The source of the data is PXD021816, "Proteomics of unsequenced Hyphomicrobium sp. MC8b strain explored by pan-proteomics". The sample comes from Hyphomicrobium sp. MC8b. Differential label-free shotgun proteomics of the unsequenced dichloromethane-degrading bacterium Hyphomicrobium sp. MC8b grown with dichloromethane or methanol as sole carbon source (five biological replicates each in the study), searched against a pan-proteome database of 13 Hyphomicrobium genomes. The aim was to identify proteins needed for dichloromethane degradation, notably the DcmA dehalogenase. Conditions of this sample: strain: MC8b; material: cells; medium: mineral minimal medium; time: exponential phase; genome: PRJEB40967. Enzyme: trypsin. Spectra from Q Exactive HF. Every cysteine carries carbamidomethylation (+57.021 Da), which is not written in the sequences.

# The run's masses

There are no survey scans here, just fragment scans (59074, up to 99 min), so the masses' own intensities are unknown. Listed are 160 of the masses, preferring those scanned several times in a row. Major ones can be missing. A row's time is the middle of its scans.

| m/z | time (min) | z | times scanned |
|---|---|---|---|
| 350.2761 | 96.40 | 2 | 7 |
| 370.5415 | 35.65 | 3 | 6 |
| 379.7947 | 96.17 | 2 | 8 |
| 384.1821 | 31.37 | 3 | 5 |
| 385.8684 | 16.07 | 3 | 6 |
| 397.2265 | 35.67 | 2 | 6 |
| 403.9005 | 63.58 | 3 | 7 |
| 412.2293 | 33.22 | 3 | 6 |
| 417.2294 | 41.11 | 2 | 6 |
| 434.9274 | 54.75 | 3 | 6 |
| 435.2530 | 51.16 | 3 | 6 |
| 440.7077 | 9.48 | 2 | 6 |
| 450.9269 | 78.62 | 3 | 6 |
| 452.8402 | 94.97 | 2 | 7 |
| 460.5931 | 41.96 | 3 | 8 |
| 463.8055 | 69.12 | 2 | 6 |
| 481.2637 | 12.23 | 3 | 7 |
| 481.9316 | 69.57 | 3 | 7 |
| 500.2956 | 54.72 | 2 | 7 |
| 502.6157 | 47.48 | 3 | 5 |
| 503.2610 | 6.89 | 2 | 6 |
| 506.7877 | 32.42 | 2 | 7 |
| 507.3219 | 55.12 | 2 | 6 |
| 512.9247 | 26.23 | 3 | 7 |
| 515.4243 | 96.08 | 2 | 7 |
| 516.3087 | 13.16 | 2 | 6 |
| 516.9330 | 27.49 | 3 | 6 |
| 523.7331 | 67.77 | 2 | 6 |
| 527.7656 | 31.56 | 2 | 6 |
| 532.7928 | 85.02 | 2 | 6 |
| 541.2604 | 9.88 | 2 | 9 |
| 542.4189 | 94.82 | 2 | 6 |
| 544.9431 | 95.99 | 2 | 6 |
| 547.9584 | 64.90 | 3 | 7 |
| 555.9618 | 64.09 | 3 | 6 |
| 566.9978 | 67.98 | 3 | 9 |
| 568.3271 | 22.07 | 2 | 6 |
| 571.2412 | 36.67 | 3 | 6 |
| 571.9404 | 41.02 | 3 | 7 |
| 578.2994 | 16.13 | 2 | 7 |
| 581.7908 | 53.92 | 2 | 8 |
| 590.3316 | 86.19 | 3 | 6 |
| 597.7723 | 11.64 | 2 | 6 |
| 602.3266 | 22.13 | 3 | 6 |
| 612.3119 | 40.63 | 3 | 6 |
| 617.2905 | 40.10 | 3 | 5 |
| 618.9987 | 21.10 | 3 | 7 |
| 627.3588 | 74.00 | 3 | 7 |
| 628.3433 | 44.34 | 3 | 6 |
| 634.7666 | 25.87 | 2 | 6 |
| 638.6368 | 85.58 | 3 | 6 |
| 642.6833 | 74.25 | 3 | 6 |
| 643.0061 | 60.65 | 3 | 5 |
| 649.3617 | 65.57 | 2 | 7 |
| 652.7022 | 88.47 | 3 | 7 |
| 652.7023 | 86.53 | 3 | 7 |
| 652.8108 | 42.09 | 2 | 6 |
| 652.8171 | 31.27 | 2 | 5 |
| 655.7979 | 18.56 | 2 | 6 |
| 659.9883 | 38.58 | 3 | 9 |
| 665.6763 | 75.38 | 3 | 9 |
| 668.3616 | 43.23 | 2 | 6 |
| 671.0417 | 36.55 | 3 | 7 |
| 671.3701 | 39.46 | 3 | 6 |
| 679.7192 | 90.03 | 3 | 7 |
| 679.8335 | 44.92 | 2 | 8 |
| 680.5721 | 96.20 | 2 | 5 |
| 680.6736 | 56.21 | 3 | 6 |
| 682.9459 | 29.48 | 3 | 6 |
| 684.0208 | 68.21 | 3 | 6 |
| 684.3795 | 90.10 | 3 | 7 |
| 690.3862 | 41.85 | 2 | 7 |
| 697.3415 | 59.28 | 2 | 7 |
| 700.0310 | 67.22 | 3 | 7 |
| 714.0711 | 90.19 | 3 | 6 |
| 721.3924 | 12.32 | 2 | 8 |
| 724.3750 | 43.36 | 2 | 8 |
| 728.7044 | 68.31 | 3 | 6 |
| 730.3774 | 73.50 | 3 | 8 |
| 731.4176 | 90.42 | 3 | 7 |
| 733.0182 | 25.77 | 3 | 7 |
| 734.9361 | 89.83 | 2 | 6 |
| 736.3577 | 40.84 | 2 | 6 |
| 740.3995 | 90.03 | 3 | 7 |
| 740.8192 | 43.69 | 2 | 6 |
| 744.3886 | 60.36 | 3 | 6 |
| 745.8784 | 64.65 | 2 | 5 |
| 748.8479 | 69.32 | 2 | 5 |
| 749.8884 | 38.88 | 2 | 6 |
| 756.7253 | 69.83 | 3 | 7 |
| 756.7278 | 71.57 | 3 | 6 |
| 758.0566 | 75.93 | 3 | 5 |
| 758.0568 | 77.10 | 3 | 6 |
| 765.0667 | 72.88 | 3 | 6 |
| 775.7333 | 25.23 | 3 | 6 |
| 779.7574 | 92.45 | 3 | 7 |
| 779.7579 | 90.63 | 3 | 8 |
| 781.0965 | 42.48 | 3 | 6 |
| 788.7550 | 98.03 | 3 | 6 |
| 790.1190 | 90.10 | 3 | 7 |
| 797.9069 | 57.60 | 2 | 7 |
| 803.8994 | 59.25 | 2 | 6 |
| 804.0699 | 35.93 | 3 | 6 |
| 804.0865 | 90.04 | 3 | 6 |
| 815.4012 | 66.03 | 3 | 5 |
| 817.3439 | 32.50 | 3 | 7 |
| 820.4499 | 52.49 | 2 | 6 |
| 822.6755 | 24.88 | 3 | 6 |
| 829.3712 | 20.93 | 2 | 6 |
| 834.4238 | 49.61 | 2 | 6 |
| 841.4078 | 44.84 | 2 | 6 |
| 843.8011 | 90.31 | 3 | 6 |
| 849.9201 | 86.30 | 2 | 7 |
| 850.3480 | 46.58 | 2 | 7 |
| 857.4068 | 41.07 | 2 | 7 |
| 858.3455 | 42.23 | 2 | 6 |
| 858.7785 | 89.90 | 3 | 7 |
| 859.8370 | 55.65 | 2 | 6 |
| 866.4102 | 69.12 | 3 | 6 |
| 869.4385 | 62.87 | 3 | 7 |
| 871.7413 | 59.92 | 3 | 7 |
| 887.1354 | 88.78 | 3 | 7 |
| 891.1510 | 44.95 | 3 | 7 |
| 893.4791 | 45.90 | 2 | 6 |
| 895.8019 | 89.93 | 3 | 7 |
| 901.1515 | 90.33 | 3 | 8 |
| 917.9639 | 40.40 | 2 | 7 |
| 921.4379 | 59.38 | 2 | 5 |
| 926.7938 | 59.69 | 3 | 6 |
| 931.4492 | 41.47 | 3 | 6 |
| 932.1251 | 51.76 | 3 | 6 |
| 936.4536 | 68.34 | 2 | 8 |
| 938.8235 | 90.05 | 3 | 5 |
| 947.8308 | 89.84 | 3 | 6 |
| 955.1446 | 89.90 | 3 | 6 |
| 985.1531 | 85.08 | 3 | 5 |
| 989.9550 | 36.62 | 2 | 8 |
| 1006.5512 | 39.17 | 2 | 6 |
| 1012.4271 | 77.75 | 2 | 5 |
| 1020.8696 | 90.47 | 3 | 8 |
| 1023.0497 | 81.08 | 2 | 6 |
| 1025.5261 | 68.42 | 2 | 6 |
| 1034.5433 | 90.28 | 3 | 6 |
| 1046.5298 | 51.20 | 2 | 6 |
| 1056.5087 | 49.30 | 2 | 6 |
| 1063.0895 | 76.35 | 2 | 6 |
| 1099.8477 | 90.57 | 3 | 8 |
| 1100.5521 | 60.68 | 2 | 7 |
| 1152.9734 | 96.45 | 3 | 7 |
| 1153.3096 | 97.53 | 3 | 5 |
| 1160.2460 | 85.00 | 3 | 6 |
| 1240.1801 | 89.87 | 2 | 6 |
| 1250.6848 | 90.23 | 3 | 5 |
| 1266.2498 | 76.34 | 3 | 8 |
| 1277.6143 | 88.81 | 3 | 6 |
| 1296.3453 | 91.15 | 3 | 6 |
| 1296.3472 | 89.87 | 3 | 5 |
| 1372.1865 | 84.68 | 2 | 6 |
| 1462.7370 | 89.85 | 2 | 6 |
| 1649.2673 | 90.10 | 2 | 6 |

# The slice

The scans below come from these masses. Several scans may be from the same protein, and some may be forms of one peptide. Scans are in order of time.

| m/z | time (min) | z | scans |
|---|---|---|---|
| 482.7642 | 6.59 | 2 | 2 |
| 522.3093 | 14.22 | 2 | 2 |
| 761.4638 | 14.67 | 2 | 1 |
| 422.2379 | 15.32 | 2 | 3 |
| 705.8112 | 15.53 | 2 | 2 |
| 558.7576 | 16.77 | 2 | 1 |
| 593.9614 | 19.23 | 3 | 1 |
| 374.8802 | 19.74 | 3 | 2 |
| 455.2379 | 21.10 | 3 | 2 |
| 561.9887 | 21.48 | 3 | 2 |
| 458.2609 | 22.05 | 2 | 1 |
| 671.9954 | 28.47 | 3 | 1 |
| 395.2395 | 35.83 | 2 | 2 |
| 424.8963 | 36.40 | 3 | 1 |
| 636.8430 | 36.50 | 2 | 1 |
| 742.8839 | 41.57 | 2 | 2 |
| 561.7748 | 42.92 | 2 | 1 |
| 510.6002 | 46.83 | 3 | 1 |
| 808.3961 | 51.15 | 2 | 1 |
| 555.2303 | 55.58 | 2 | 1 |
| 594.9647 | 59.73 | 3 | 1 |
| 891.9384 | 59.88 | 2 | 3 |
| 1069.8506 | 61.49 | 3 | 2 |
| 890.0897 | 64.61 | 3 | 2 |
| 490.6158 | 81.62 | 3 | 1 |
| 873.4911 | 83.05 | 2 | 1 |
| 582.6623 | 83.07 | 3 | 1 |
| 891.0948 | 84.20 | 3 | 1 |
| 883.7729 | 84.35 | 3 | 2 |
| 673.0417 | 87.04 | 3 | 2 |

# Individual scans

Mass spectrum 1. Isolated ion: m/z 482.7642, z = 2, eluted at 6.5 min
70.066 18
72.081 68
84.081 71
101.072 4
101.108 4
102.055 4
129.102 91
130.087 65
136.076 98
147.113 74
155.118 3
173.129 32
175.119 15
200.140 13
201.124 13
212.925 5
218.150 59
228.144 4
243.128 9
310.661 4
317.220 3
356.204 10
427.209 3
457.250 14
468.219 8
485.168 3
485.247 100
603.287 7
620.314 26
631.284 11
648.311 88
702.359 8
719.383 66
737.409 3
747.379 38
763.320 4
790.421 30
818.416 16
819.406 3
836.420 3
Assignment: RAQEYVAK (prob. 0.99)
Source protein: CarD family transcriptional regulator (HYPDE_38968, N0B8U9, Hyphomicrobium denitrificans)
Marked peaks:
- 72.08: V immonium
- 84.08: K-NH3 immonium
- 101.07: Q immonium
- 101.11: K immonium
- 102.06: E immonium
- 129.10: y1-H2O
- 130.09: y1-NH3
- 136.08: Y immonium
- 147.11: y1
- 200.14: y2-H2O
- 201.12: y2-NH3
- 218.15: y2
- 228.14: b2
- 243.13: b4 2+
- 317.22: y3
- 356.20: b3
- 457.25: a4
- 468.22: b4-NH3
- 485.25: b4
- 620.31: a5
- 631.28: b5-NH3
- 648.31: b5
- 719.38: a6
- 747.38: b6
- 790.42: a7
- 818.42: b7

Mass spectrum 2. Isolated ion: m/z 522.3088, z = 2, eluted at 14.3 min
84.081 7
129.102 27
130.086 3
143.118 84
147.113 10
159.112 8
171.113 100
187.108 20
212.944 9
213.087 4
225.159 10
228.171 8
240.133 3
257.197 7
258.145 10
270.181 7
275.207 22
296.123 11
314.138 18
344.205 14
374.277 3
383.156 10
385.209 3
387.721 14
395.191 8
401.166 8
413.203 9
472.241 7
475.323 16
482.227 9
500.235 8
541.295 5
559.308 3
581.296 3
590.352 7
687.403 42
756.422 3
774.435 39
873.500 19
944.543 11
Assignment: VAVSPDTVKK (prob. 0.99)
Source protein: NAD(P) transhydrogenase subunit alpha part 1 (SAMN04488557_0613, A0A1I7MWR2, Hyphomicrobium facile)
Marked peaks:
- 84.08: K-NH3 immonium
- 129.10: y1-H2O
- 130.09: y1-NH3
- 143.12: a2
- 147.11: y1
- 159.11: internal VS-CO
- 171.11: b2
- 187.11: internal VS
- 213.09: internal PD
- 228.17: internal VK
- 240.13: internal AVS-H2O
- 257.20: y2-H2O
- 258.15: internal AVS
- 270.18: b3
- 275.21: y2
- 344.21: y6 2+
- 374.28: y3
- 387.72: y7 2+
- 401.17: internal SPDT
- 413.20: internal PDTV
- 475.32: y4
- 541.30: internal PDTVK
- 590.35: y5
- 687.40: y6
- 756.42: y7-H2O
- 774.44: y7
- 873.50: y8
- 944.54: y9

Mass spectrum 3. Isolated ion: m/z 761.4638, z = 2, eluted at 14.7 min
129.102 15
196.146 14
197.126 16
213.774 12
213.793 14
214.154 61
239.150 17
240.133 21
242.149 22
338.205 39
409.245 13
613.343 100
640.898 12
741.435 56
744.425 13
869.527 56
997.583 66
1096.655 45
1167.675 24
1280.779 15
Assignment: QLLAVQKKPVNQR (prob. 0.99)
Source protein: CarD family transcriptional regulator (HYPDE_38968, N0B8U9, Hyphomicrobium denitrificans)
Marked peaks:
- 197.13: internal PV
- 214.15: a2
- 242.15: b2
- 338.21: b3-NH3
- 409.25: b4-NH3
- 613.34: y5
- 640.90: y11 2+
- 741.44: y6
- 869.53: y7
- 997.58: y8
- 1096.66: y9
- 1167.68: y10
- 1280.78: y11

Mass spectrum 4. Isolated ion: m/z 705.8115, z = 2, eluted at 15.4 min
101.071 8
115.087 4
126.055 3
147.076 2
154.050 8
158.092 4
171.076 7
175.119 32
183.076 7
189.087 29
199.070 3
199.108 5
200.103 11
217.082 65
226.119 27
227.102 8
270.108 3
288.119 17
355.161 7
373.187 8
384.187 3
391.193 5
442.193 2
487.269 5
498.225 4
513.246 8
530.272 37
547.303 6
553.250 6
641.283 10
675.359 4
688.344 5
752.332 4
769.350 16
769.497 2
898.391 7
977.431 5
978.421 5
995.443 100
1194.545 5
Assignment: SEAQPEQSYSER (prob. 0.99)
Source protein: CarD family transcriptional regulator (HYPDE_38968, N0B8U9, Hyphomicrobium denitrificans)
Marked peaks:
- 101.07: Q immonium
- 158.09: y1-NH3
- 175.12: y1
- 189.09: a2
- 199.07: b2-H2O
- 199.11: internal PE-CO
- 200.10: internal AQ
- 217.08: b2
- 226.12: internal QP
- 227.10: internal PE
- 270.11: b3-H2O
- 288.12: b3
- 355.16: internal QPE
- 373.19: y3-H2O
- 391.19: y3
- 442.19: internal PEQS
- 498.23: y8 2+
- 553.25: y9-H2O 2+
- 641.28: y5
- 769.35: y6
- 898.39: y7
- 977.43: y8-H2O
- 978.42: y8-NH3
- 995.44: y8
- 1194.55: y10

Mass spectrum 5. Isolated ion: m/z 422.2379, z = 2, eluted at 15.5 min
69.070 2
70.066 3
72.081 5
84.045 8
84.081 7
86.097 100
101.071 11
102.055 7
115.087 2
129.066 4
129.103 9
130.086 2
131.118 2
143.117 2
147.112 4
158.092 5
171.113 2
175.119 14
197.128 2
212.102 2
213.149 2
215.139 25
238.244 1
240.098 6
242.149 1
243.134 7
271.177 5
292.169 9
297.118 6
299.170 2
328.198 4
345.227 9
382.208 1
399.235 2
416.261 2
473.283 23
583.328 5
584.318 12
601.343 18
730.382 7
Assignment: IEQGAGLR (prob. 0.98)
Source protein: NAD(P) transhydrogenase subunit alpha part 1 (SAMN04488557_0613, A0A1I7MWR2, Hyphomicrobium facile)
Marked peaks:
- 84.05: E-H2O immonium
- 86.10: L/I immonium
- 101.07: Q immonium
- 102.06: E immonium
- 129.07: internal GA
- 143.12: internal GL-CO
- 158.09: y1-NH3
- 171.11: internal GL
- 175.12: y1
- 215.14: a2
- 242.15: internal AGL
- 243.13: b2
- 271.18: y2-NH3
- 299.17: internal GAGL
- 328.20: y3-NH3
- 345.23: y3
- 399.24: y4-NH3
- 416.26: y4
- 473.28: y5
- 584.32: y6-NH3
- 601.34: y6
- 730.38: y7

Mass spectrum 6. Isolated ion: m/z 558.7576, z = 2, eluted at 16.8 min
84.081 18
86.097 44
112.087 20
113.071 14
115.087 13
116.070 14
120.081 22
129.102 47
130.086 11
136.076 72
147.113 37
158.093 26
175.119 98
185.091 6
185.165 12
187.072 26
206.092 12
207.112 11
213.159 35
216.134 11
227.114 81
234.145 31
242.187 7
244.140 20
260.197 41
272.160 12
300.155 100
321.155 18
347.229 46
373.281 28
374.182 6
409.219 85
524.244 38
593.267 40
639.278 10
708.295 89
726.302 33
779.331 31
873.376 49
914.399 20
Assignment: SRFSDDAYR (prob. 0.99)
Source protein: NAD(P) transhydrogenase subunit alpha part 1 (SAMN04488557_0613, A0A1I7MWR2, Hyphomicrobium facile)
Marked peaks:
- 112.09: R-NH3 immonium
- 120.08: F immonium
- 136.08: Y immonium
- 158.09: y1-NH3
- 175.12: y1
- 187.07: internal DA
- 227.11: b2-NH3
- 244.14: b2
- 321.16: y2-NH3
- 374.18: b3-NH3
- 409.22: y3
- 524.24: y4
- 593.27: b5
- 639.28: y5
- 708.30: b6
- 726.30: y6
- 779.33: b7
- 873.38: y7

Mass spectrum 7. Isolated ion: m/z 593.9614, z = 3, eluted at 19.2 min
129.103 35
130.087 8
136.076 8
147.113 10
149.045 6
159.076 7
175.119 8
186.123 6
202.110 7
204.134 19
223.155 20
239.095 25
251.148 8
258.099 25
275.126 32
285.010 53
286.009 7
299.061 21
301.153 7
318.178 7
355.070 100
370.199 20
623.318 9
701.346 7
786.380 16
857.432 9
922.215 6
Assignment: HHLQANVGHYGTFNGK (prob. 0.99)
Source protein: Polyhydroxyalkanoate depolymerase, intracellular (SAMN04488557_2625, A0A1I7NLV9, Hyphomicrobium facile)
Marked peaks:
- 129.10: y1-H2O
- 130.09: y1-NH3
- 136.08: Y immonium
- 147.11: y1
- 186.12: y2-H2O
- 204.13: y2
- 275.13: b2
- 301.15: y3-NH3
- 318.18: y3
- 370.20: b3-H2O
- 623.32: y6
- 701.35: b6
- 786.38: y7
- 857.43: b8

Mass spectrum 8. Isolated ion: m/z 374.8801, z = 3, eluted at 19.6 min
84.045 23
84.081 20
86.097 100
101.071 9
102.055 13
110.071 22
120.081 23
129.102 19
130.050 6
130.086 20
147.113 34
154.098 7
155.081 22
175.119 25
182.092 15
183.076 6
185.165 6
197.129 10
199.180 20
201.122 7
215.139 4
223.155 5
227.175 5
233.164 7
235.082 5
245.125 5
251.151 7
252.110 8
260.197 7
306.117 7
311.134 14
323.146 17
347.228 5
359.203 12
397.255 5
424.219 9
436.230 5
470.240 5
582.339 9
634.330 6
Assignment: QAELVAQHVK (prob. 0.60)
Source protein: a variant or close relative of NAD(P) transhydrogenase subunit alpha part 1 (SAMN04488557_0613, A0A1I7MWR2, Hyphomicrobium facile), if the peptide is right
Marked peaks:
- 84.05: E-H2O immonium
- 84.08: K-NH3 immonium
- 86.10: L/I immonium
- 101.07: a1
- 102.06: E immonium
- 110.07: H immonium
- 129.10: y1-H2O
- 130.09: y1-NH3
- 147.11: y1
- 182.09: b2-H2O
- 183.08: b2-NH3
- 311.13: b3-H2O
- 424.22: b4-H2O
- 436.23: internal VAQH
- 582.34: y5

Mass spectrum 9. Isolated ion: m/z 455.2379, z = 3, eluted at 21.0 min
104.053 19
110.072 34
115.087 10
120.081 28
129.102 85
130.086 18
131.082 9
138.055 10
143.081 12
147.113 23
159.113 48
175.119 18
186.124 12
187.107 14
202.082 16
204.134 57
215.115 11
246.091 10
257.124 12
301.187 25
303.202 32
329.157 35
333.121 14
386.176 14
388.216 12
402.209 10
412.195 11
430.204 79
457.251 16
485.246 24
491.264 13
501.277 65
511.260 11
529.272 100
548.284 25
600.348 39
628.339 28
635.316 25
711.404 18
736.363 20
Assignment: unidentified

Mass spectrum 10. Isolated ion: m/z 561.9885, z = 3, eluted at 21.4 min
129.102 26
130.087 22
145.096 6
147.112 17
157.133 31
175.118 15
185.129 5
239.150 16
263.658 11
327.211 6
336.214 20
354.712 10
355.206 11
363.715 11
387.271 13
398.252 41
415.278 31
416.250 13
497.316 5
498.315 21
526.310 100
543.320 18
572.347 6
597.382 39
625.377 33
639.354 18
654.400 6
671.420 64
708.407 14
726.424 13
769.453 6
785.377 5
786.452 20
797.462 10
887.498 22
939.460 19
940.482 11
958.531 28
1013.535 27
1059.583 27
Assignment: RLGAQVTATDVRPATK (prob. 0.99)
Source protein: NAD(P) transhydrogenase subunit alpha part 1 (SAMN04488557_0613, A0A1I7MWR2, Hyphomicrobium facile)
Marked peaks:
- 129.10: y1-H2O
- 130.09: y1-NH3
- 147.11: y1
- 263.66: b5 2+
- 327.21: b3
- 336.21: y6 2+
- 354.71: b7-H2O 2+
- 355.21: b7-NH3 2+
- 363.72: b7 2+
- 398.25: b4
- 416.25: y4
- 498.32: a5
- 526.31: b5
- 572.35: y5
- 597.38: a6
- 625.38: b6
- 654.40: y6-NH3
- 671.42: y6
- 708.41: b7-H2O
- 726.42: b7
- 786.45: y7
- 797.46: b8
- 887.50: y8
- 958.53: y9
- 1013.54: b10
- 1059.58: y10

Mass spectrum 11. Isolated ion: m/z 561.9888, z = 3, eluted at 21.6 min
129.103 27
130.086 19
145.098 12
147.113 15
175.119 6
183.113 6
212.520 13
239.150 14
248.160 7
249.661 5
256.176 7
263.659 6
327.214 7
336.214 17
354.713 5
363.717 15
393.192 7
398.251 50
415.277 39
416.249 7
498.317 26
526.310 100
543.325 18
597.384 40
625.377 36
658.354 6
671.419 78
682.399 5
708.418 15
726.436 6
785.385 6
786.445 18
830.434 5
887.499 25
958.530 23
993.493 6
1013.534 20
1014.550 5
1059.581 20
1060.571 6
The same precursor as scan 10 and at about the same time. Recurring here: that scan's y1, y4, y6, y6 2+, y7, y8, y9 and y10.
Assignment: RLGAQVTATDVRPATK (prob. 0.99)
Source protein: NAD(P) transhydrogenase subunit alpha part 1 (SAMN04488557_0613, A0A1I7MWR2, Hyphomicrobium facile)
Marked peaks:
- 129.10: y1-H2O
- 130.09: y1-NH3
- 147.11: y1
- 248.16: y2
- 256.18: internal VR
- 263.66: b5 2+
- 327.21: b3
- 336.21: y6 2+
- 354.71: b7-H2O 2+
- 363.72: b7 2+
- 398.25: b4
- 416.25: y4
- 498.32: a5
- 526.31: b5
- 597.38: a6
- 625.38: b6
- 671.42: y6
- 708.42: b7-H2O
- 726.44: b7
- 786.45: y7
- 887.50: y8
- 958.53: y9
- 1013.53: b10
- 1059.58: y10

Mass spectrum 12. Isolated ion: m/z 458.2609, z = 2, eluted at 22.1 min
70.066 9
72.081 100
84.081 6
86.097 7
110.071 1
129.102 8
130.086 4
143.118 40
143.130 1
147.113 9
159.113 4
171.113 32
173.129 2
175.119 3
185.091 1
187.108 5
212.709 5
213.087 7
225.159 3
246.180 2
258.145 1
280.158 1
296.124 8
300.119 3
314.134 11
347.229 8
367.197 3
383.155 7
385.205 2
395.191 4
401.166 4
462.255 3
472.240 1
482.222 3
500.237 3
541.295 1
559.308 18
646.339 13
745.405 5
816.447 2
Relative to scan 2, the neutral mass is about 128.10 Da lighter. The peaks in common include scan 2's b2 and y1. Shifted by that mass, divided by the ion's charge: that scan's y3 to 246.18 (y2 here), y4 to 347.23 (y3 here), y5 to 462.26 (y4 here), y6 to 559.31 (y5 here), y6 2+ to 280.16 (y5 2+ here).
Assignment: VAVSPDTVK (prob. 0.99)
Source protein: NAD(P) transhydrogenase subunit alpha part 1 (SAMN04488557_0613, A0A1I7MWR2, Hyphomicrobium facile)
Marked peaks:
- 70.07: P immonium
- 72.08: V immonium
- 84.08: K-NH3 immonium
- 129.10: y1-H2O
- 130.09: y1-NH3
- 143.12: a2
- 147.11: y1
- 159.11: internal VS-CO
- 171.11: b2
- 185.09: internal SP
- 187.11: internal VS
- 213.09: internal PD
- 246.18: y2
- 258.15: internal AVS
- 280.16: y5 2+
- 296.12: internal PDT-H2O
- 300.12: internal SPD
- 314.13: internal PDT
- 347.23: y3
- 401.17: internal SPDT
- 462.26: y4
- 541.30: y5-H2O
- 559.31: y5
- 646.34: y6
- 745.41: y7
- 816.45: y8

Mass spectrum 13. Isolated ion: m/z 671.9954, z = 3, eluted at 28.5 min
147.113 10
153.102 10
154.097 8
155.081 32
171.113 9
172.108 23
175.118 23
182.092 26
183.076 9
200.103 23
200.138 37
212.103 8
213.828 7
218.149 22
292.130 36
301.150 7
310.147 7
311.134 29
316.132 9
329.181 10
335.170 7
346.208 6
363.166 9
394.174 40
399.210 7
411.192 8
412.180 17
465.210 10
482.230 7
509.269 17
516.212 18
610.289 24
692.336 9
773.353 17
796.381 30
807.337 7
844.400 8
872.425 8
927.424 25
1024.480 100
Assignment: QAQTAAGYAKPMSAEYQAK (prob. 0.90)
Source protein: a variant or close relative of NAD(P) transhydrogenase subunit alpha part 1 (SAMN04488557_0613, A0A1I7MWR2, Hyphomicrobium facile)
Marked peaks:
- 147.11: y1
- 172.11: a2
- 182.09: b2-H2O
- 183.08: b2-NH3
- 200.10: b2
- 200.14: y2-H2O
- 218.15: y2
- 292.13: internal YQ
- 301.15: internal AQT
- 310.15: b3-H2O
- 311.13: b3-NH3
- 316.13: internal PMS
- 329.18: y3-NH3
- 346.21: y3
- 363.17: internal YQA
- 412.18: b4-NH3
- 482.23: b5-H2O
- 509.27: y4
- 516.21: internal PMSAE
- 610.29: b7-H2O
- 773.35: b8-H2O
- 796.38: y7
- 844.40: b9-H2O
- 927.42: y8
- 1024.48: y9

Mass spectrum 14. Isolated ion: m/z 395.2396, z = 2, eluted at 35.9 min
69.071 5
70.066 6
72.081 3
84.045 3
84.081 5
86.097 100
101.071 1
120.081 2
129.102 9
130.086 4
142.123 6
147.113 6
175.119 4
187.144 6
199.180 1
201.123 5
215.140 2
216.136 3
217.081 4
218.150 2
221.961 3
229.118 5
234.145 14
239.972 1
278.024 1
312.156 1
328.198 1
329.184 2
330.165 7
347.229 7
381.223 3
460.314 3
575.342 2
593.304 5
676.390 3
Assignment: ITDILSK (prob. 0.99)
Source protein: CarD family transcriptional regulator (HYPDE_38968, N0B8U9, Hyphomicrobium denitrificans)
Marked peaks:
- 84.08: K-NH3 immonium
- 86.10: L/I immonium
- 129.10: y1-H2O
- 130.09: y1-NH3
- 147.11: y1
- 187.14: a2
- 201.12: internal LS
- 215.14: b2
- 216.14: y2-H2O
- 217.08: internal TD
- 229.12: internal DI
- 234.15: y2
- 312.16: b3-H2O
- 330.17: b3
- 347.23: y3
- 460.31: y4
- 575.34: y5
- 676.39: y6

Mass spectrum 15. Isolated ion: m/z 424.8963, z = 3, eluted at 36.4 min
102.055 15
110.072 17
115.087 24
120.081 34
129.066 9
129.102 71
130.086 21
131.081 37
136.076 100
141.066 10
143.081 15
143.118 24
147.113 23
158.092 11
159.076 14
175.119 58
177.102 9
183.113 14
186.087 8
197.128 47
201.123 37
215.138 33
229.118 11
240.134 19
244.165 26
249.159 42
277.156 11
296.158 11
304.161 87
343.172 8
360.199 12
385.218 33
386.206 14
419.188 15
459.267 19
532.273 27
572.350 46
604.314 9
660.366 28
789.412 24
Assignment: ELAAVEKLDER (prob. 0.99)
Source protein: CarD family transcriptional regulator (HYPDE_38968, N0B8U9, Hyphomicrobium denitrificans)
Marked peaks:
- 102.06: a1
- 158.09: y1-NH3
- 175.12: y1
- 215.14: a2
- 296.16: b3-H2O
- 304.16: y2
- 386.21: y6-H2O 2+
- 419.19: y3
- 532.27: y4
- 660.37: y5
- 789.41: y6

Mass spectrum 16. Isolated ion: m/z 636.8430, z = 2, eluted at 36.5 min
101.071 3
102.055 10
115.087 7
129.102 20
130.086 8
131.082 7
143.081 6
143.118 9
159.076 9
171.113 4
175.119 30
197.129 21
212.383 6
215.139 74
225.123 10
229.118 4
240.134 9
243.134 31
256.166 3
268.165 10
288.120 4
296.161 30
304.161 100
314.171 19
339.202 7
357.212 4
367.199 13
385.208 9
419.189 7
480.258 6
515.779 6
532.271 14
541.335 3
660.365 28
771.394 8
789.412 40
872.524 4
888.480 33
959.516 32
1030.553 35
Same neutral mass as scan 15, in a different charge state and at about the same time. Shared peaks include scan 15's y1, y2, y3, y4, y5 and y6.
Assignment: ELAAVEKLDER (prob. 0.99)
Source protein: CarD family transcriptional regulator (HYPDE_38968, N0B8U9, Hyphomicrobium denitrificans)
Marked peaks:
- 102.06: a1
- 115.09: internal AA-CO
- 143.08: internal AA
- 143.12: internal AV-CO
- 171.11: internal AV
- 175.12: y1
- 215.14: a2
- 225.12: b2-H2O
- 229.12: internal VE
- 243.13: b2
- 256.17: internal LAA
- 296.16: b3-H2O
- 304.16: y2
- 314.17: b3
- 357.21: a4
- 367.20: b4-H2O
- 385.21: b4
- 419.19: y3
- 480.26: y8 2+
- 515.78: y9 2+
- 532.27: y4
- 660.37: y5
- 771.39: y6-H2O
- 789.41: y6
- 888.48: y7
- 959.52: y8
- 1030.55: y9

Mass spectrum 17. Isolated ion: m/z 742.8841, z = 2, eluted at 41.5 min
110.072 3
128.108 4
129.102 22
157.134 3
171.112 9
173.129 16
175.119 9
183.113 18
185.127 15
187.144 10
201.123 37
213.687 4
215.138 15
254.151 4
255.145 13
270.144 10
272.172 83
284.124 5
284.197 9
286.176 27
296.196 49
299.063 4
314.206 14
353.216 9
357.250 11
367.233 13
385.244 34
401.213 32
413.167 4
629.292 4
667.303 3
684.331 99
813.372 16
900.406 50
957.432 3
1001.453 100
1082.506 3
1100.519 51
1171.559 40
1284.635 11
Assignment: VTIAVTSEPADEPR (prob. 0.99)
Source protein: NAD(P) transhydrogenase subunit alpha part 1 (SAMN04488557_0613, A0A1I7MWR2, Hyphomicrobium facile)
Marked peaks:
- 157.13: internal IA-CO
- 171.11: internal AV
- 173.13: a2
- 175.12: y1
- 183.11: b2-H2O
- 185.13: internal IA
- 187.14: internal TI-CO
- 201.12: b2
- 215.14: internal TI
- 255.15: y2-NH3
- 272.17: y2
- 284.12: internal PAD
- 284.20: internal IAV
- 286.18: internal TIA
- 296.20: b3-H2O
- 314.21: b3
- 357.25: a4
- 367.23: b4-H2O
- 385.24: b4
- 401.21: y3
- 413.17: internal EPAD
- 667.30: y6-NH3
- 684.33: y6
- 813.37: y7
- 900.41: y8
- 1001.45: y9
- 1082.51: y10-H2O
- 1100.52: y10
- 1171.56: y11
- 1284.64: y12

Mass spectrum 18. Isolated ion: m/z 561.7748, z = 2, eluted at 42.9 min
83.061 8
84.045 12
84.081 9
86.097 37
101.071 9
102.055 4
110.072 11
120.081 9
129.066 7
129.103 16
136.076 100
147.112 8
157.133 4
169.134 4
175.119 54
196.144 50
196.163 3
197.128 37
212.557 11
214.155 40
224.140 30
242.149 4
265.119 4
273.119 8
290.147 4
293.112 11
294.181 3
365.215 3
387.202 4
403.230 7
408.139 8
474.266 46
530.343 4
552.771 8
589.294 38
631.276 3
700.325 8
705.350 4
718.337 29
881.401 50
Assignment: QLYEDALDR (prob. 0.99)
Source protein: CarD family transcriptional regulator (HYPDE_38968, N0B8U9, Hyphomicrobium denitrificans)
Marked peaks:
- 84.05: E-H2O immonium
- 86.10: L/I immonium
- 101.07: a1
- 102.06: E immonium
- 136.08: Y immonium
- 175.12: y1
- 214.16: a2
- 224.14: b2-H2O
- 242.15: b2
- 265.12: internal YE-CO
- 273.12: y2-NH3
- 290.15: y2
- 293.11: internal YE
- 387.20: b3-H2O
- 403.23: y3
- 408.14: internal YED
- 474.27: y4
- 552.77: p-H2O 2+
- 589.29: y5
- 631.28: b5-H2O
- 700.33: y6-H2O
- 718.34: y6
- 881.40: y7

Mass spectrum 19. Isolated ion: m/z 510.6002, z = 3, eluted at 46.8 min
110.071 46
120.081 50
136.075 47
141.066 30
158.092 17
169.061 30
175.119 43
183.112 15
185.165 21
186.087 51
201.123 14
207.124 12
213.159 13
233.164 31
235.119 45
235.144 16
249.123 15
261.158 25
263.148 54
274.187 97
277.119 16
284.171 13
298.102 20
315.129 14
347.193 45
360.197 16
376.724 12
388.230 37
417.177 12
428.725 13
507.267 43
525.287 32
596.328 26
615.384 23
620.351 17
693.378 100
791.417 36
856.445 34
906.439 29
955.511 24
Assignment: ANEFIVYPAHGVGR (prob. 0.99)
Source protein: CarD family transcriptional regulator (HYPDE_38968, N0B8U9, Hyphomicrobium denitrificans)
Marked peaks:
- 110.07: H immonium
- 120.08: F immonium
- 136.08: Y immonium
- 158.09: a2
- 169.06: b2-NH3
- 175.12: y1
- 185.17: internal IV-CO
- 186.09: b2
- 213.16: internal IV
- 233.16: internal FI-CO
- 249.12: internal EF-CO
- 261.16: internal FI
- 263.15: y5 2+
- 277.12: internal EF
- 298.10: b3-NH3
- 315.13: b3
- 347.19: y7 2+
- 388.23: y4
- 428.73: y8 2+
- 525.29: y5
- 596.33: y6
- 693.38: y7
- 856.45: y8
- 955.51: y9

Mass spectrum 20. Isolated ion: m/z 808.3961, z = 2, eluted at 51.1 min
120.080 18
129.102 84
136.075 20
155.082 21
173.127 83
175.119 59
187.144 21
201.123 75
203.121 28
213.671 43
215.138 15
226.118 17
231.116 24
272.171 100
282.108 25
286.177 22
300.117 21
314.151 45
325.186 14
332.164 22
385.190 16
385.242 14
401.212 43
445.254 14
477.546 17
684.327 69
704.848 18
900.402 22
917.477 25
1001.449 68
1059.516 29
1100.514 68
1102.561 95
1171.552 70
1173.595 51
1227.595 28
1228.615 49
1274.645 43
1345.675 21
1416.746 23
Relative to scan 17, this peptide measures about 131.02 Da heavier. Recurring here: that scan's y1, y2, y3, y6, y8, y9, y10 and y11.
Assignment: MVTIAVTSEPADEPR (prob. 0.90)
Source protein: NAD(P) transhydrogenase subunit alpha part 1 (SAMN04488557_0613, A0A1I7MWR2, Hyphomicrobium facile)
Marked peaks:
- 173.13: internal VT-CO
- 175.12: y1
- 187.14: internal TI-CO
- 201.12: internal VT
- 203.12: a2
- 215.14: internal TI
- 231.12: b2
- 272.17: y2
- 286.18: internal TIA
- 314.15: b3-H2O
- 332.16: b3
- 385.24: internal VTIA
- 401.21: y3
- 684.33: y6
- 900.40: y8
- 1001.45: y9
- 1100.51: y10
- 1171.55: y11

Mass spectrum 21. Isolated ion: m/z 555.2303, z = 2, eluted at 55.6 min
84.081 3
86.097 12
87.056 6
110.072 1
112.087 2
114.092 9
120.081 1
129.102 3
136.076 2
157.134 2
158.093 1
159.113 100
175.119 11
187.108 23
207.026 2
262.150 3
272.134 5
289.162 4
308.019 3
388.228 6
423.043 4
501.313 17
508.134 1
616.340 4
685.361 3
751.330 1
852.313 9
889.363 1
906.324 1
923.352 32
Assignment: none found

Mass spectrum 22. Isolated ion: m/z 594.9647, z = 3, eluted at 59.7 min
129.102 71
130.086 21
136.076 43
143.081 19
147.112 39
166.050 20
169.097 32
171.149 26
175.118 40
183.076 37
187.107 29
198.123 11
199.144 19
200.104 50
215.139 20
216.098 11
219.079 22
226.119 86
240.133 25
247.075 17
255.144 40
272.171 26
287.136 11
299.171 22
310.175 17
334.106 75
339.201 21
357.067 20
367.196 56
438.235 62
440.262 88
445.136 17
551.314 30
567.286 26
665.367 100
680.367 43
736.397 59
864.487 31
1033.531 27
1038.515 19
Assignment: AQSMDVLSSQANLAGYK (prob. 0.90)
Source protein: NAD(P) transhydrogenase subunit alpha part 1 (SAMN04488557_0613, A0A1I7MWR2, Hyphomicrobium facile)
Marked peaks:
- 129.10: y1-H2O
- 130.09: y1-NH3
- 136.08: Y immonium
- 147.11: y1
- 183.08: b2-NH3
- 200.10: b2
- 287.14: b3
- 299.17: internal ANL
- 310.18: y2
- 334.11: internal SMD
- 367.20: y3
- 438.24: y4
- 551.31: y5
- 665.37: y6
- 736.40: y7
- 1038.52: y10

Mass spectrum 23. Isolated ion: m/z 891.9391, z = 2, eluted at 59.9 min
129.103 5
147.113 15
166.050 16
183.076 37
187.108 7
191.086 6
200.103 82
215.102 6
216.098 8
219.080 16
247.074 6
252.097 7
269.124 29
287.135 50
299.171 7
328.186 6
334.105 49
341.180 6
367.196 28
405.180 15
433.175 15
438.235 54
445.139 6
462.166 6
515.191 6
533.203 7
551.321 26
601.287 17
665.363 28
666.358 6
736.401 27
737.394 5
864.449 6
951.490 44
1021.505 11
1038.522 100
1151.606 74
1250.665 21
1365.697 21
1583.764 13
Same neutral mass as scan 22, at another charge and at about the same time. Shared peaks include that scan's b3, y1, y3, y4, y5, y6, y7 and y10.
Assignment: AQSMDVLSSQANLAGYK (prob. 0.99)
Source protein: NAD(P) transhydrogenase subunit alpha part 1 (SAMN04488557_0613, A0A1I7MWR2, Hyphomicrobium facile)
Marked peaks:
- 129.10: y1-H2O
- 147.11: y1
- 183.08: b2-NH3
- 187.11: internal DV-CO
- 191.09: internal SM-CO
- 200.10: b2
- 215.10: internal DV
- 216.10: internal QS
- 219.08: internal SM
- 247.07: internal MD
- 269.12: b3-H2O
- 287.14: b3
- 299.17: internal ANL
- 328.19: internal DVL
- 334.11: internal SMD
- 367.20: y3
- 433.18: internal SMDV
- 438.24: y4
- 462.17: internal QSMD
- 515.19: b5-H2O
- 533.20: b5
- 551.32: y5
- 665.36: y6
- 736.40: y7
- 864.45: y8
- 951.49: y9
- 1021.51: y10-NH3
- 1038.52: y10
- 1151.61: y11
- 1250.67: y12
- 1365.70: y13
- 1583.76: y15

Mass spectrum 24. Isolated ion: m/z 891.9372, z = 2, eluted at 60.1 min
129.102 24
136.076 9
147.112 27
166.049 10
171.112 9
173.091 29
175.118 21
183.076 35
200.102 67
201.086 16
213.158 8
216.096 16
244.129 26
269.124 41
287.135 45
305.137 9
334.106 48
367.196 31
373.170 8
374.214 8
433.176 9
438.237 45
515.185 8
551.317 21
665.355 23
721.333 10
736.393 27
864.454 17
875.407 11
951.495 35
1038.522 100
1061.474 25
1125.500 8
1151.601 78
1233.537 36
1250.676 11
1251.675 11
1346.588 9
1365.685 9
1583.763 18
The same precursor as scan 23 and at about the same time. The peaks in common include that scan's y7, y8, y9, y10, y11, y12, y13 and y15.
Assignment: AQSMDVLSSQANLAGYK (prob. 0.99)
Source protein: NAD(P) transhydrogenase subunit alpha part 1 (SAMN04488557_0613, A0A1I7MWR2, Hyphomicrobium facile)
Marked peaks:
- 129.10: y1-H2O
- 136.08: Y immonium
- 147.11: y1
- 183.08: b2-NH3
- 200.10: b2
- 213.16: internal VL
- 216.10: internal QS
- 269.12: b3-H2O
- 287.14: b3
- 334.11: internal SMD
- 367.20: y3
- 433.18: internal SMDV
- 438.24: y4
- 515.19: b5-H2O
- 551.32: y5
- 665.36: y6
- 736.39: y7
- 864.45: y8
- 951.50: y9
- 1038.52: y10
- 1151.60: y11
- 1250.68: y12
- 1251.68: y12 isotope
- 1365.69: y13
- 1583.76: y15

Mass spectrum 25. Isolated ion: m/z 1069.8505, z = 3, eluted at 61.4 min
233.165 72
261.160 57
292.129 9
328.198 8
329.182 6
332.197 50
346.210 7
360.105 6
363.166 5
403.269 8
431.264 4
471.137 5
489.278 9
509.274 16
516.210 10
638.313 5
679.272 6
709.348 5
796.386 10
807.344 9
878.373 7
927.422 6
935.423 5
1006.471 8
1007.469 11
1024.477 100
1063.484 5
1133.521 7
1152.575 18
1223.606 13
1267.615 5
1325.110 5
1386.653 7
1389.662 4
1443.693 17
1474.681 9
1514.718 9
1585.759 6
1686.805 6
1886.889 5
Against scan 13, this peptide measures about 1193.57 Da heavier. The peaks in common include scan 13's y3, y4, y7, y8 and y9.
Assignment: FIAVEDDEFKQAQTAAGYAKPMSAEYQAK (prob. 0.99)
Source protein: a variant or close relative of NAD(P) transhydrogenase subunit alpha part 1 (SAMN04488557_0613, A0A1I7MWR2, Hyphomicrobium facile)
Marked peaks:
- 233.17: a2
- 261.16: b2
- 292.13: internal YQ
- 328.20: y3-H2O
- 329.18: y3-NH3
- 332.20: b3
- 346.21: y3
- 360.11: internal EDD
- 363.17: internal YQA
- 403.27: a4
- 431.26: b4
- 509.27: y4
- 516.21: internal PMSAE
- 638.31: y5
- 679.27: internal PMSAEY
- 709.35: y6
- 796.39: y7
- 927.42: y8
- 1006.47: y9-H2O
- 1007.47: y19 2+
- 1024.48: y9
- 1152.58: y10
- 1223.61: y11
- 1386.65: y12
- 1443.69: y13
- 1514.72: y14
- 1585.76: y15
- 1686.81: y16

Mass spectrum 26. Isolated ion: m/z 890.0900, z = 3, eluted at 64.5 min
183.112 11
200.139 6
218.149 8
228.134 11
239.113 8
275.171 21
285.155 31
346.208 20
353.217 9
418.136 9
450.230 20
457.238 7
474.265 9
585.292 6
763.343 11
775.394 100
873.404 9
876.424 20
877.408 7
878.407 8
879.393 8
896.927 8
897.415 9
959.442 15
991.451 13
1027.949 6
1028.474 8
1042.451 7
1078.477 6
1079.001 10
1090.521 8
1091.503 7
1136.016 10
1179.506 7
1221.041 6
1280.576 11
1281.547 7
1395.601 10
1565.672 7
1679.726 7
Assignment: unknown

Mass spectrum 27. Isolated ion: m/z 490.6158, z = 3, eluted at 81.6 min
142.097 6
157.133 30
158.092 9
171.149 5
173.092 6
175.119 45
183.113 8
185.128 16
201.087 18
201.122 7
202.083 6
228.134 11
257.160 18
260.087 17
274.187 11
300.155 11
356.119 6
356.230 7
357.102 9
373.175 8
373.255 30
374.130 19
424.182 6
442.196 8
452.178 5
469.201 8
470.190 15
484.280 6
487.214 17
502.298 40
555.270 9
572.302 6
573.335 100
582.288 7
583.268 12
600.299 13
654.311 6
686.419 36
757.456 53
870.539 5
Assignment: INSGDLIAIAEVVR (prob. 0.99)
Source protein: a variant or close relative of CarD family transcriptional regulator (HYPDE_38968, N0B8U9, Hyphomicrobium denitrificans)
Marked peaks:
- 157.13: internal IA-CO
- 158.09: y1-NH3
- 173.09: internal AE-CO
- 175.12: y1
- 185.13: internal IA
- 201.09: internal AE
- 202.08: internal NS
- 228.13: b2
- 257.16: y2-NH3
- 260.09: internal SGD
- 274.19: y2
- 300.16: internal AEV
- 356.23: y3-NH3
- 373.18: internal SGDL
- 373.26: y3
- 374.13: internal NSGD
- 469.20: b5-H2O
- 470.19: b5-NH3
- 487.21: b5
- 502.30: y4
- 572.30: a6
- 573.34: y5
- 582.29: b6-H2O
- 583.27: b6-NH3
- 600.30: b6
- 686.42: y6
- 757.46: y7
- 870.54: y8

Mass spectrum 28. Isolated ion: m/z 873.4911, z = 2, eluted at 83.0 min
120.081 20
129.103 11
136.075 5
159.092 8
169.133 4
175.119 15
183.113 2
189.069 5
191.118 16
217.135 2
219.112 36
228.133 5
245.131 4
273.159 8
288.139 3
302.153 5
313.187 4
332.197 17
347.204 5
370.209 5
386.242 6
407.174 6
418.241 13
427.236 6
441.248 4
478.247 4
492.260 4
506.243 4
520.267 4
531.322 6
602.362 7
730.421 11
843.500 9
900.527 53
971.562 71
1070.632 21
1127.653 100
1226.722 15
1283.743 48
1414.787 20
Assignment: AFIMGVGVAGLQAIATAR (prob. 0.99)
Source protein: NAD(P) transhydrogenase subunit alpha part 1 (SAMN04488557_0613, A0A1I7MWR2, Hyphomicrobium facile)
Marked peaks:
- 120.08: F immonium
- 175.12: y1
- 189.07: internal MG
- 191.12: a2
- 217.14: internal IM-CO
- 219.11: b2
- 228.13: internal GVA
- 245.13: internal IM
- 288.14: internal MGV
- 302.15: internal IMG
- 313.19: internal LQA
- 332.20: b3
- 347.20: y3
- 370.21: internal AGLQ
- 418.24: y4
- 531.32: y5
- 602.36: y6
- 730.42: y7
- 843.50: y8
- 900.53: y9
- 971.56: y10
- 1070.63: y11
- 1127.65: y12
- 1226.72: y13
- 1283.74: y14
- 1414.79: y15

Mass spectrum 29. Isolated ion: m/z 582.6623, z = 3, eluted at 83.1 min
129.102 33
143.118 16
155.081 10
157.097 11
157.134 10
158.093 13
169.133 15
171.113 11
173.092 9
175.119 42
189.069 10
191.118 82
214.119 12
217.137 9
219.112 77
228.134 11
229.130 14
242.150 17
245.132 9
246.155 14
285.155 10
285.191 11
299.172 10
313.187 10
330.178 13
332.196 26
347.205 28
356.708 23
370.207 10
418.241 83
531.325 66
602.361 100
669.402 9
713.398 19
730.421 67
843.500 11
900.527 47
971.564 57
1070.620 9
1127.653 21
The same neutral mass as scan 28, in a different charge state and at about the same time. Shared peaks include scan 28's y5, y6, y7, y8, y9, y10, y11 and y12.
Assignment: AFIMGVGVAGLQAIATAR (prob. 0.99)
Source protein: NAD(P) transhydrogenase subunit alpha part 1 (SAMN04488557_0613, A0A1I7MWR2, Hyphomicrobium facile)
Marked peaks:
- 129.10: internal GV-CO
- 143.12: internal VA-CO
- 155.08: internal AT-H2O
- 157.10: internal GV
- 158.09: y1-NH3
- 171.11: internal VA
- 173.09: internal AT
- 175.12: y1
- 189.07: internal MG
- 191.12: a2
- 214.12: internal GVG
- 217.14: internal IM-CO
- 219.11: b2
- 228.13: internal GVA
- 229.13: y2-NH3
- 242.15: internal LQ
- 245.13: internal IM
- 246.16: y2
- 285.16: internal GVAG
- 299.17: internal GLQ
- 313.19: internal LQA
- 330.18: y3-NH3
- 332.20: b3
- 347.21: y3
- 356.71: y7-H2O 2+
- 370.21: internal AGLQ
- 418.24: y4
- 531.33: y5
- 602.36: y6
- 713.40: y7-NH3
- 730.42: y7
- 843.50: y8
- 900.53: y9
- 971.56: y10
- 1070.62: y11
- 1127.65: y12

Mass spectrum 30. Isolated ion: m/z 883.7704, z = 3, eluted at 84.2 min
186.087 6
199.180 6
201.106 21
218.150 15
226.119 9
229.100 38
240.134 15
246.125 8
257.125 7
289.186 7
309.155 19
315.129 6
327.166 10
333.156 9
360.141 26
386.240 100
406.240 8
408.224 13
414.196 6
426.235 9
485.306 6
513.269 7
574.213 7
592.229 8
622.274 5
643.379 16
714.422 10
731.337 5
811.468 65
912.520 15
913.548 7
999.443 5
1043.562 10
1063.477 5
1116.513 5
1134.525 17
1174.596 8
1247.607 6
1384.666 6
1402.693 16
Assignment: AVVDGAAM[+15.9949]FGQALPMMMTPAGTVPAAK (prob. 0.99)
Source protein: a variant or close relative of NAD(P) transhydrogenase subunit alpha part 1 (SAMN04488557_0613, A0A1I7MWR2, Hyphomicrobium facile)
Marked peaks:
- 186.09: internal GQ
- 201.11: internal PM-CO
- 218.15: y2
- 226.12: internal PAG
- 229.10: internal PM
- 240.13: internal PAA
- 257.13: internal GQA
- 289.19: y3
- 315.13: internal DGAA
- 327.17: internal TPAG
- 333.16: internal FGQ
- 360.14: internal PMM
- 386.24: y4
- 406.24: y9 2+
- 426.24: internal PAGTV
- 485.31: y5
- 513.27: b6
- 592.23: internal PMMMT
- 643.38: y7
- 714.42: y8
- 731.34: b8
- 811.47: y9
- 912.52: y10
- 1043.56: y11
- 1063.48: b11
- 1116.51: b12-H2O
- 1134.53: b12
- 1174.60: y12
- 1247.61: b13
- 1384.67: y14-H2O
- 1402.69: y14

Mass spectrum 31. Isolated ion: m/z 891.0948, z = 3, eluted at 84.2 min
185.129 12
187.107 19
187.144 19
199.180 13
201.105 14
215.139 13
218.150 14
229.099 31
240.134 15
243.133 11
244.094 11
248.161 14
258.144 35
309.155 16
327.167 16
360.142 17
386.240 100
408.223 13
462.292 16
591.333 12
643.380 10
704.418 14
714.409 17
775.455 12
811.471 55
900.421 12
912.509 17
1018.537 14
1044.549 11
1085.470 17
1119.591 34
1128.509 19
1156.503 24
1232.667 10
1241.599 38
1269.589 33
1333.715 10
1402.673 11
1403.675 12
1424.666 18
Assignment: AVVDGAAM[+15.9949]FGQALPMMMTPAGTVPAAK and a sodium ion in place of a proton (+21.982 Da), position not fixed by the fragments (prob. 0.40)
Source protein: a variant or close relative of NAD(P) transhydrogenase subunit alpha part 1 (SAMN04488557_0613, A0A1I7MWR2, Hyphomicrobium facile), if the peptide is right
Marked peaks:
- 218.15: y2
- 240.13: internal PAA
- 258.14: internal GTV
- 327.17: internal TPAG
- 360.14: internal PMM
- 386.24: y4
- 643.38: y7
- 714.41: y8
- 811.47: y9
- 912.51: y10
- 1085.47: b11
- 1128.51: a12
- 1156.50: b12
- 1241.60: a13
- 1269.59: b13
- 1402.67: y14
- 1403.68: y14 isotope

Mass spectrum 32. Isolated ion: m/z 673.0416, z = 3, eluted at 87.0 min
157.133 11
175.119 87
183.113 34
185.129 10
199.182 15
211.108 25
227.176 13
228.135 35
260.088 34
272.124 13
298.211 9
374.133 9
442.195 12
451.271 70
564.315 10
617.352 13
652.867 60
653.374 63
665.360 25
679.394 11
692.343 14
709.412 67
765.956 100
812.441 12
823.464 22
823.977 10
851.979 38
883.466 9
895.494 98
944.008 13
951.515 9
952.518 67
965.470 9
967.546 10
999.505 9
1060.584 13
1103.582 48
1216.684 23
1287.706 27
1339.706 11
Assignment: INSGDLIAIAEVVRDLYR (prob. 0.98)
Source protein: a variant or close relative of CarD family transcriptional regulator (HYPDE_38968, N0B8U9, Hyphomicrobium denitrificans)
Marked peaks:
- 157.13: internal IA-CO
- 175.12: y1
- 185.13: internal IA
- 199.18: internal LI-CO
- 211.11: b2-NH3
- 227.18: internal LI
- 228.14: b2
- 260.09: internal SGD
- 298.21: internal LIA
- 374.13: internal NSGD
- 451.27: y3
- 617.35: y10 2+
- 652.87: y11 2+
- 653.37: y11 2+ isotope
- 709.41: y12 2+
- 765.96: y13 2+
- 823.46: y14 2+
- 851.98: y15 2+
- 895.49: y16 2+
- 944.01: y17-NH3 2+
- 951.52: b10-NH3
- 952.52: y17 2+
- 1103.58: y9-NH3
- 1287.71: y11-NH3

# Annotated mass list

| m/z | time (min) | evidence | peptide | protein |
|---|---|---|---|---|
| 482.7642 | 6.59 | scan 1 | RAQEYVAK | CarD family transcriptional regulator (N0B8U9) |
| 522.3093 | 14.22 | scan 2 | VAVSPDTVKK | NAD(P) transhydrogenase subunit alpha part 1 (A0A1I7MWR2) |
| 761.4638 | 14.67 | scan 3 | QLLAVQKKPVNQR | CarD family transcriptional regulator (N0B8U9) |
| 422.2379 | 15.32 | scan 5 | IEQGAGLR | NAD(P) transhydrogenase subunit alpha part 1 (A0A1I7MWR2) |
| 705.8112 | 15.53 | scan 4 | SEAQPEQSYSER | CarD family transcriptional regulator (N0B8U9) |
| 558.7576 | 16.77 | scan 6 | SRFSDDAYR | NAD(P) transhydrogenase subunit alpha part 1 (A0A1I7MWR2) |
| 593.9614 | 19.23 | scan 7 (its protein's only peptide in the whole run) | HHLQANVGHYGTFNGK | Polyhydroxyalkanoate depolymerase, intracellular (A0A1I7NLV9) (rests on one peptide) |
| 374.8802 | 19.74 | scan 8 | QAELVAQHVK (uncertain) | a variant or close relative of NAD(P) transhydrogenase subunit alpha part 1 (A0A1I7MWR2), if the peptide is right |
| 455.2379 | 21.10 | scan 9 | not assigned | - |
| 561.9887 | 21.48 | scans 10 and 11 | RLGAQVTATDVRPATK | NAD(P) transhydrogenase subunit alpha part 1 (A0A1I7MWR2) |
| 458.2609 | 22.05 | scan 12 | VAVSPDTVK | NAD(P) transhydrogenase subunit alpha part 1 (A0A1I7MWR2) |
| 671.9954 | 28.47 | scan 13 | QAQTAAGYAKPMSAEYQAK | a variant or close relative of NAD(P) transhydrogenase subunit alpha part 1 (A0A1I7MWR2) |
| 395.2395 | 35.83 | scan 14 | ITDILSK | CarD family transcriptional regulator (N0B8U9) |
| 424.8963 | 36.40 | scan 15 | ELAAVEKLDER | CarD family transcriptional regulator (N0B8U9) |
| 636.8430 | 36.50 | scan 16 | ELAAVEKLDER | CarD family transcriptional regulator (N0B8U9) |
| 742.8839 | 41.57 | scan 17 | VTIAVTSEPADEPR | NAD(P) transhydrogenase subunit alpha part 1 (A0A1I7MWR2) |
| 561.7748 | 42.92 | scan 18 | QLYEDALDR | CarD family transcriptional regulator (N0B8U9) |
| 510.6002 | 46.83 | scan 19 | ANEFIVYPAHGVGR | CarD family transcriptional regulator (N0B8U9) |
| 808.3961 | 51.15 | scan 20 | MVTIAVTSEPADEPR | NAD(P) transhydrogenase subunit alpha part 1 (A0A1I7MWR2) |
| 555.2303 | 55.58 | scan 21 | not assigned | - |
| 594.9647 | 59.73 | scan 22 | AQSMDVLSSQANLAGYK | NAD(P) transhydrogenase subunit alpha part 1 (A0A1I7MWR2) |
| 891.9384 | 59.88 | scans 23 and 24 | AQSMDVLSSQANLAGYK | NAD(P) transhydrogenase subunit alpha part 1 (A0A1I7MWR2) |
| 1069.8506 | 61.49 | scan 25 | FIAVEDDEFKQAQTAAGYAKPMSAEYQAK | a variant or close relative of NAD(P) transhydrogenase subunit alpha part 1 (A0A1I7MWR2) |
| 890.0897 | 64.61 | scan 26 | not assigned | - |
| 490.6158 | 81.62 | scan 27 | INSGDLIAIAEVVR | a variant or close relative of CarD family transcriptional regulator (N0B8U9) |
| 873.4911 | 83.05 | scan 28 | AFIMGVGVAGLQAIATAR | NAD(P) transhydrogenase subunit alpha part 1 (A0A1I7MWR2) |
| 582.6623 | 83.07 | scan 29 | AFIMGVGVAGLQAIATAR | NAD(P) transhydrogenase subunit alpha part 1 (A0A1I7MWR2) |
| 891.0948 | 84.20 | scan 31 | AVVDGAAM[+15.9949]FGQALPMMMTPAGTVPAAK + a sodium ion in place of a proton (+21.982 Da) (site open) (only a guess) | a variant or close relative of NAD(P) transhydrogenase subunit alpha part 1 (A0A1I7MWR2), if the peptide is right |
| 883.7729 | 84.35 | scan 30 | AVVDGAAM[+15.9949]FGQALPMMMTPAGTVPAAK | a variant or close relative of NAD(P) transhydrogenase subunit alpha part 1 (A0A1I7MWR2) |
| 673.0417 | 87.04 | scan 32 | INSGDLIAIAEVVRDLYR | a variant or close relative of CarD family transcriptional regulator (N0B8U9) |

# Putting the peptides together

- Scans 1, 3, 4, 14, 15, 16, 18, 19, 27 and 32: 9 peptides of CarD family transcriptional regulator (HYPDE_38968, N0B8U9, Hyphomicrobium denitrificans) or of its close relatives.
- Scans 2, 5, 6, 10, 11, 12, 13, 17, 20, 22, 23, 24, 25, 28, 29 and 30: 12 peptides of NAD(P) transhydrogenase subunit alpha part 1 (SAMN04488557_0613, A0A1I7MWR2, Hyphomicrobium facile) or of its close relatives. Scans 8 and 31 may belong here too.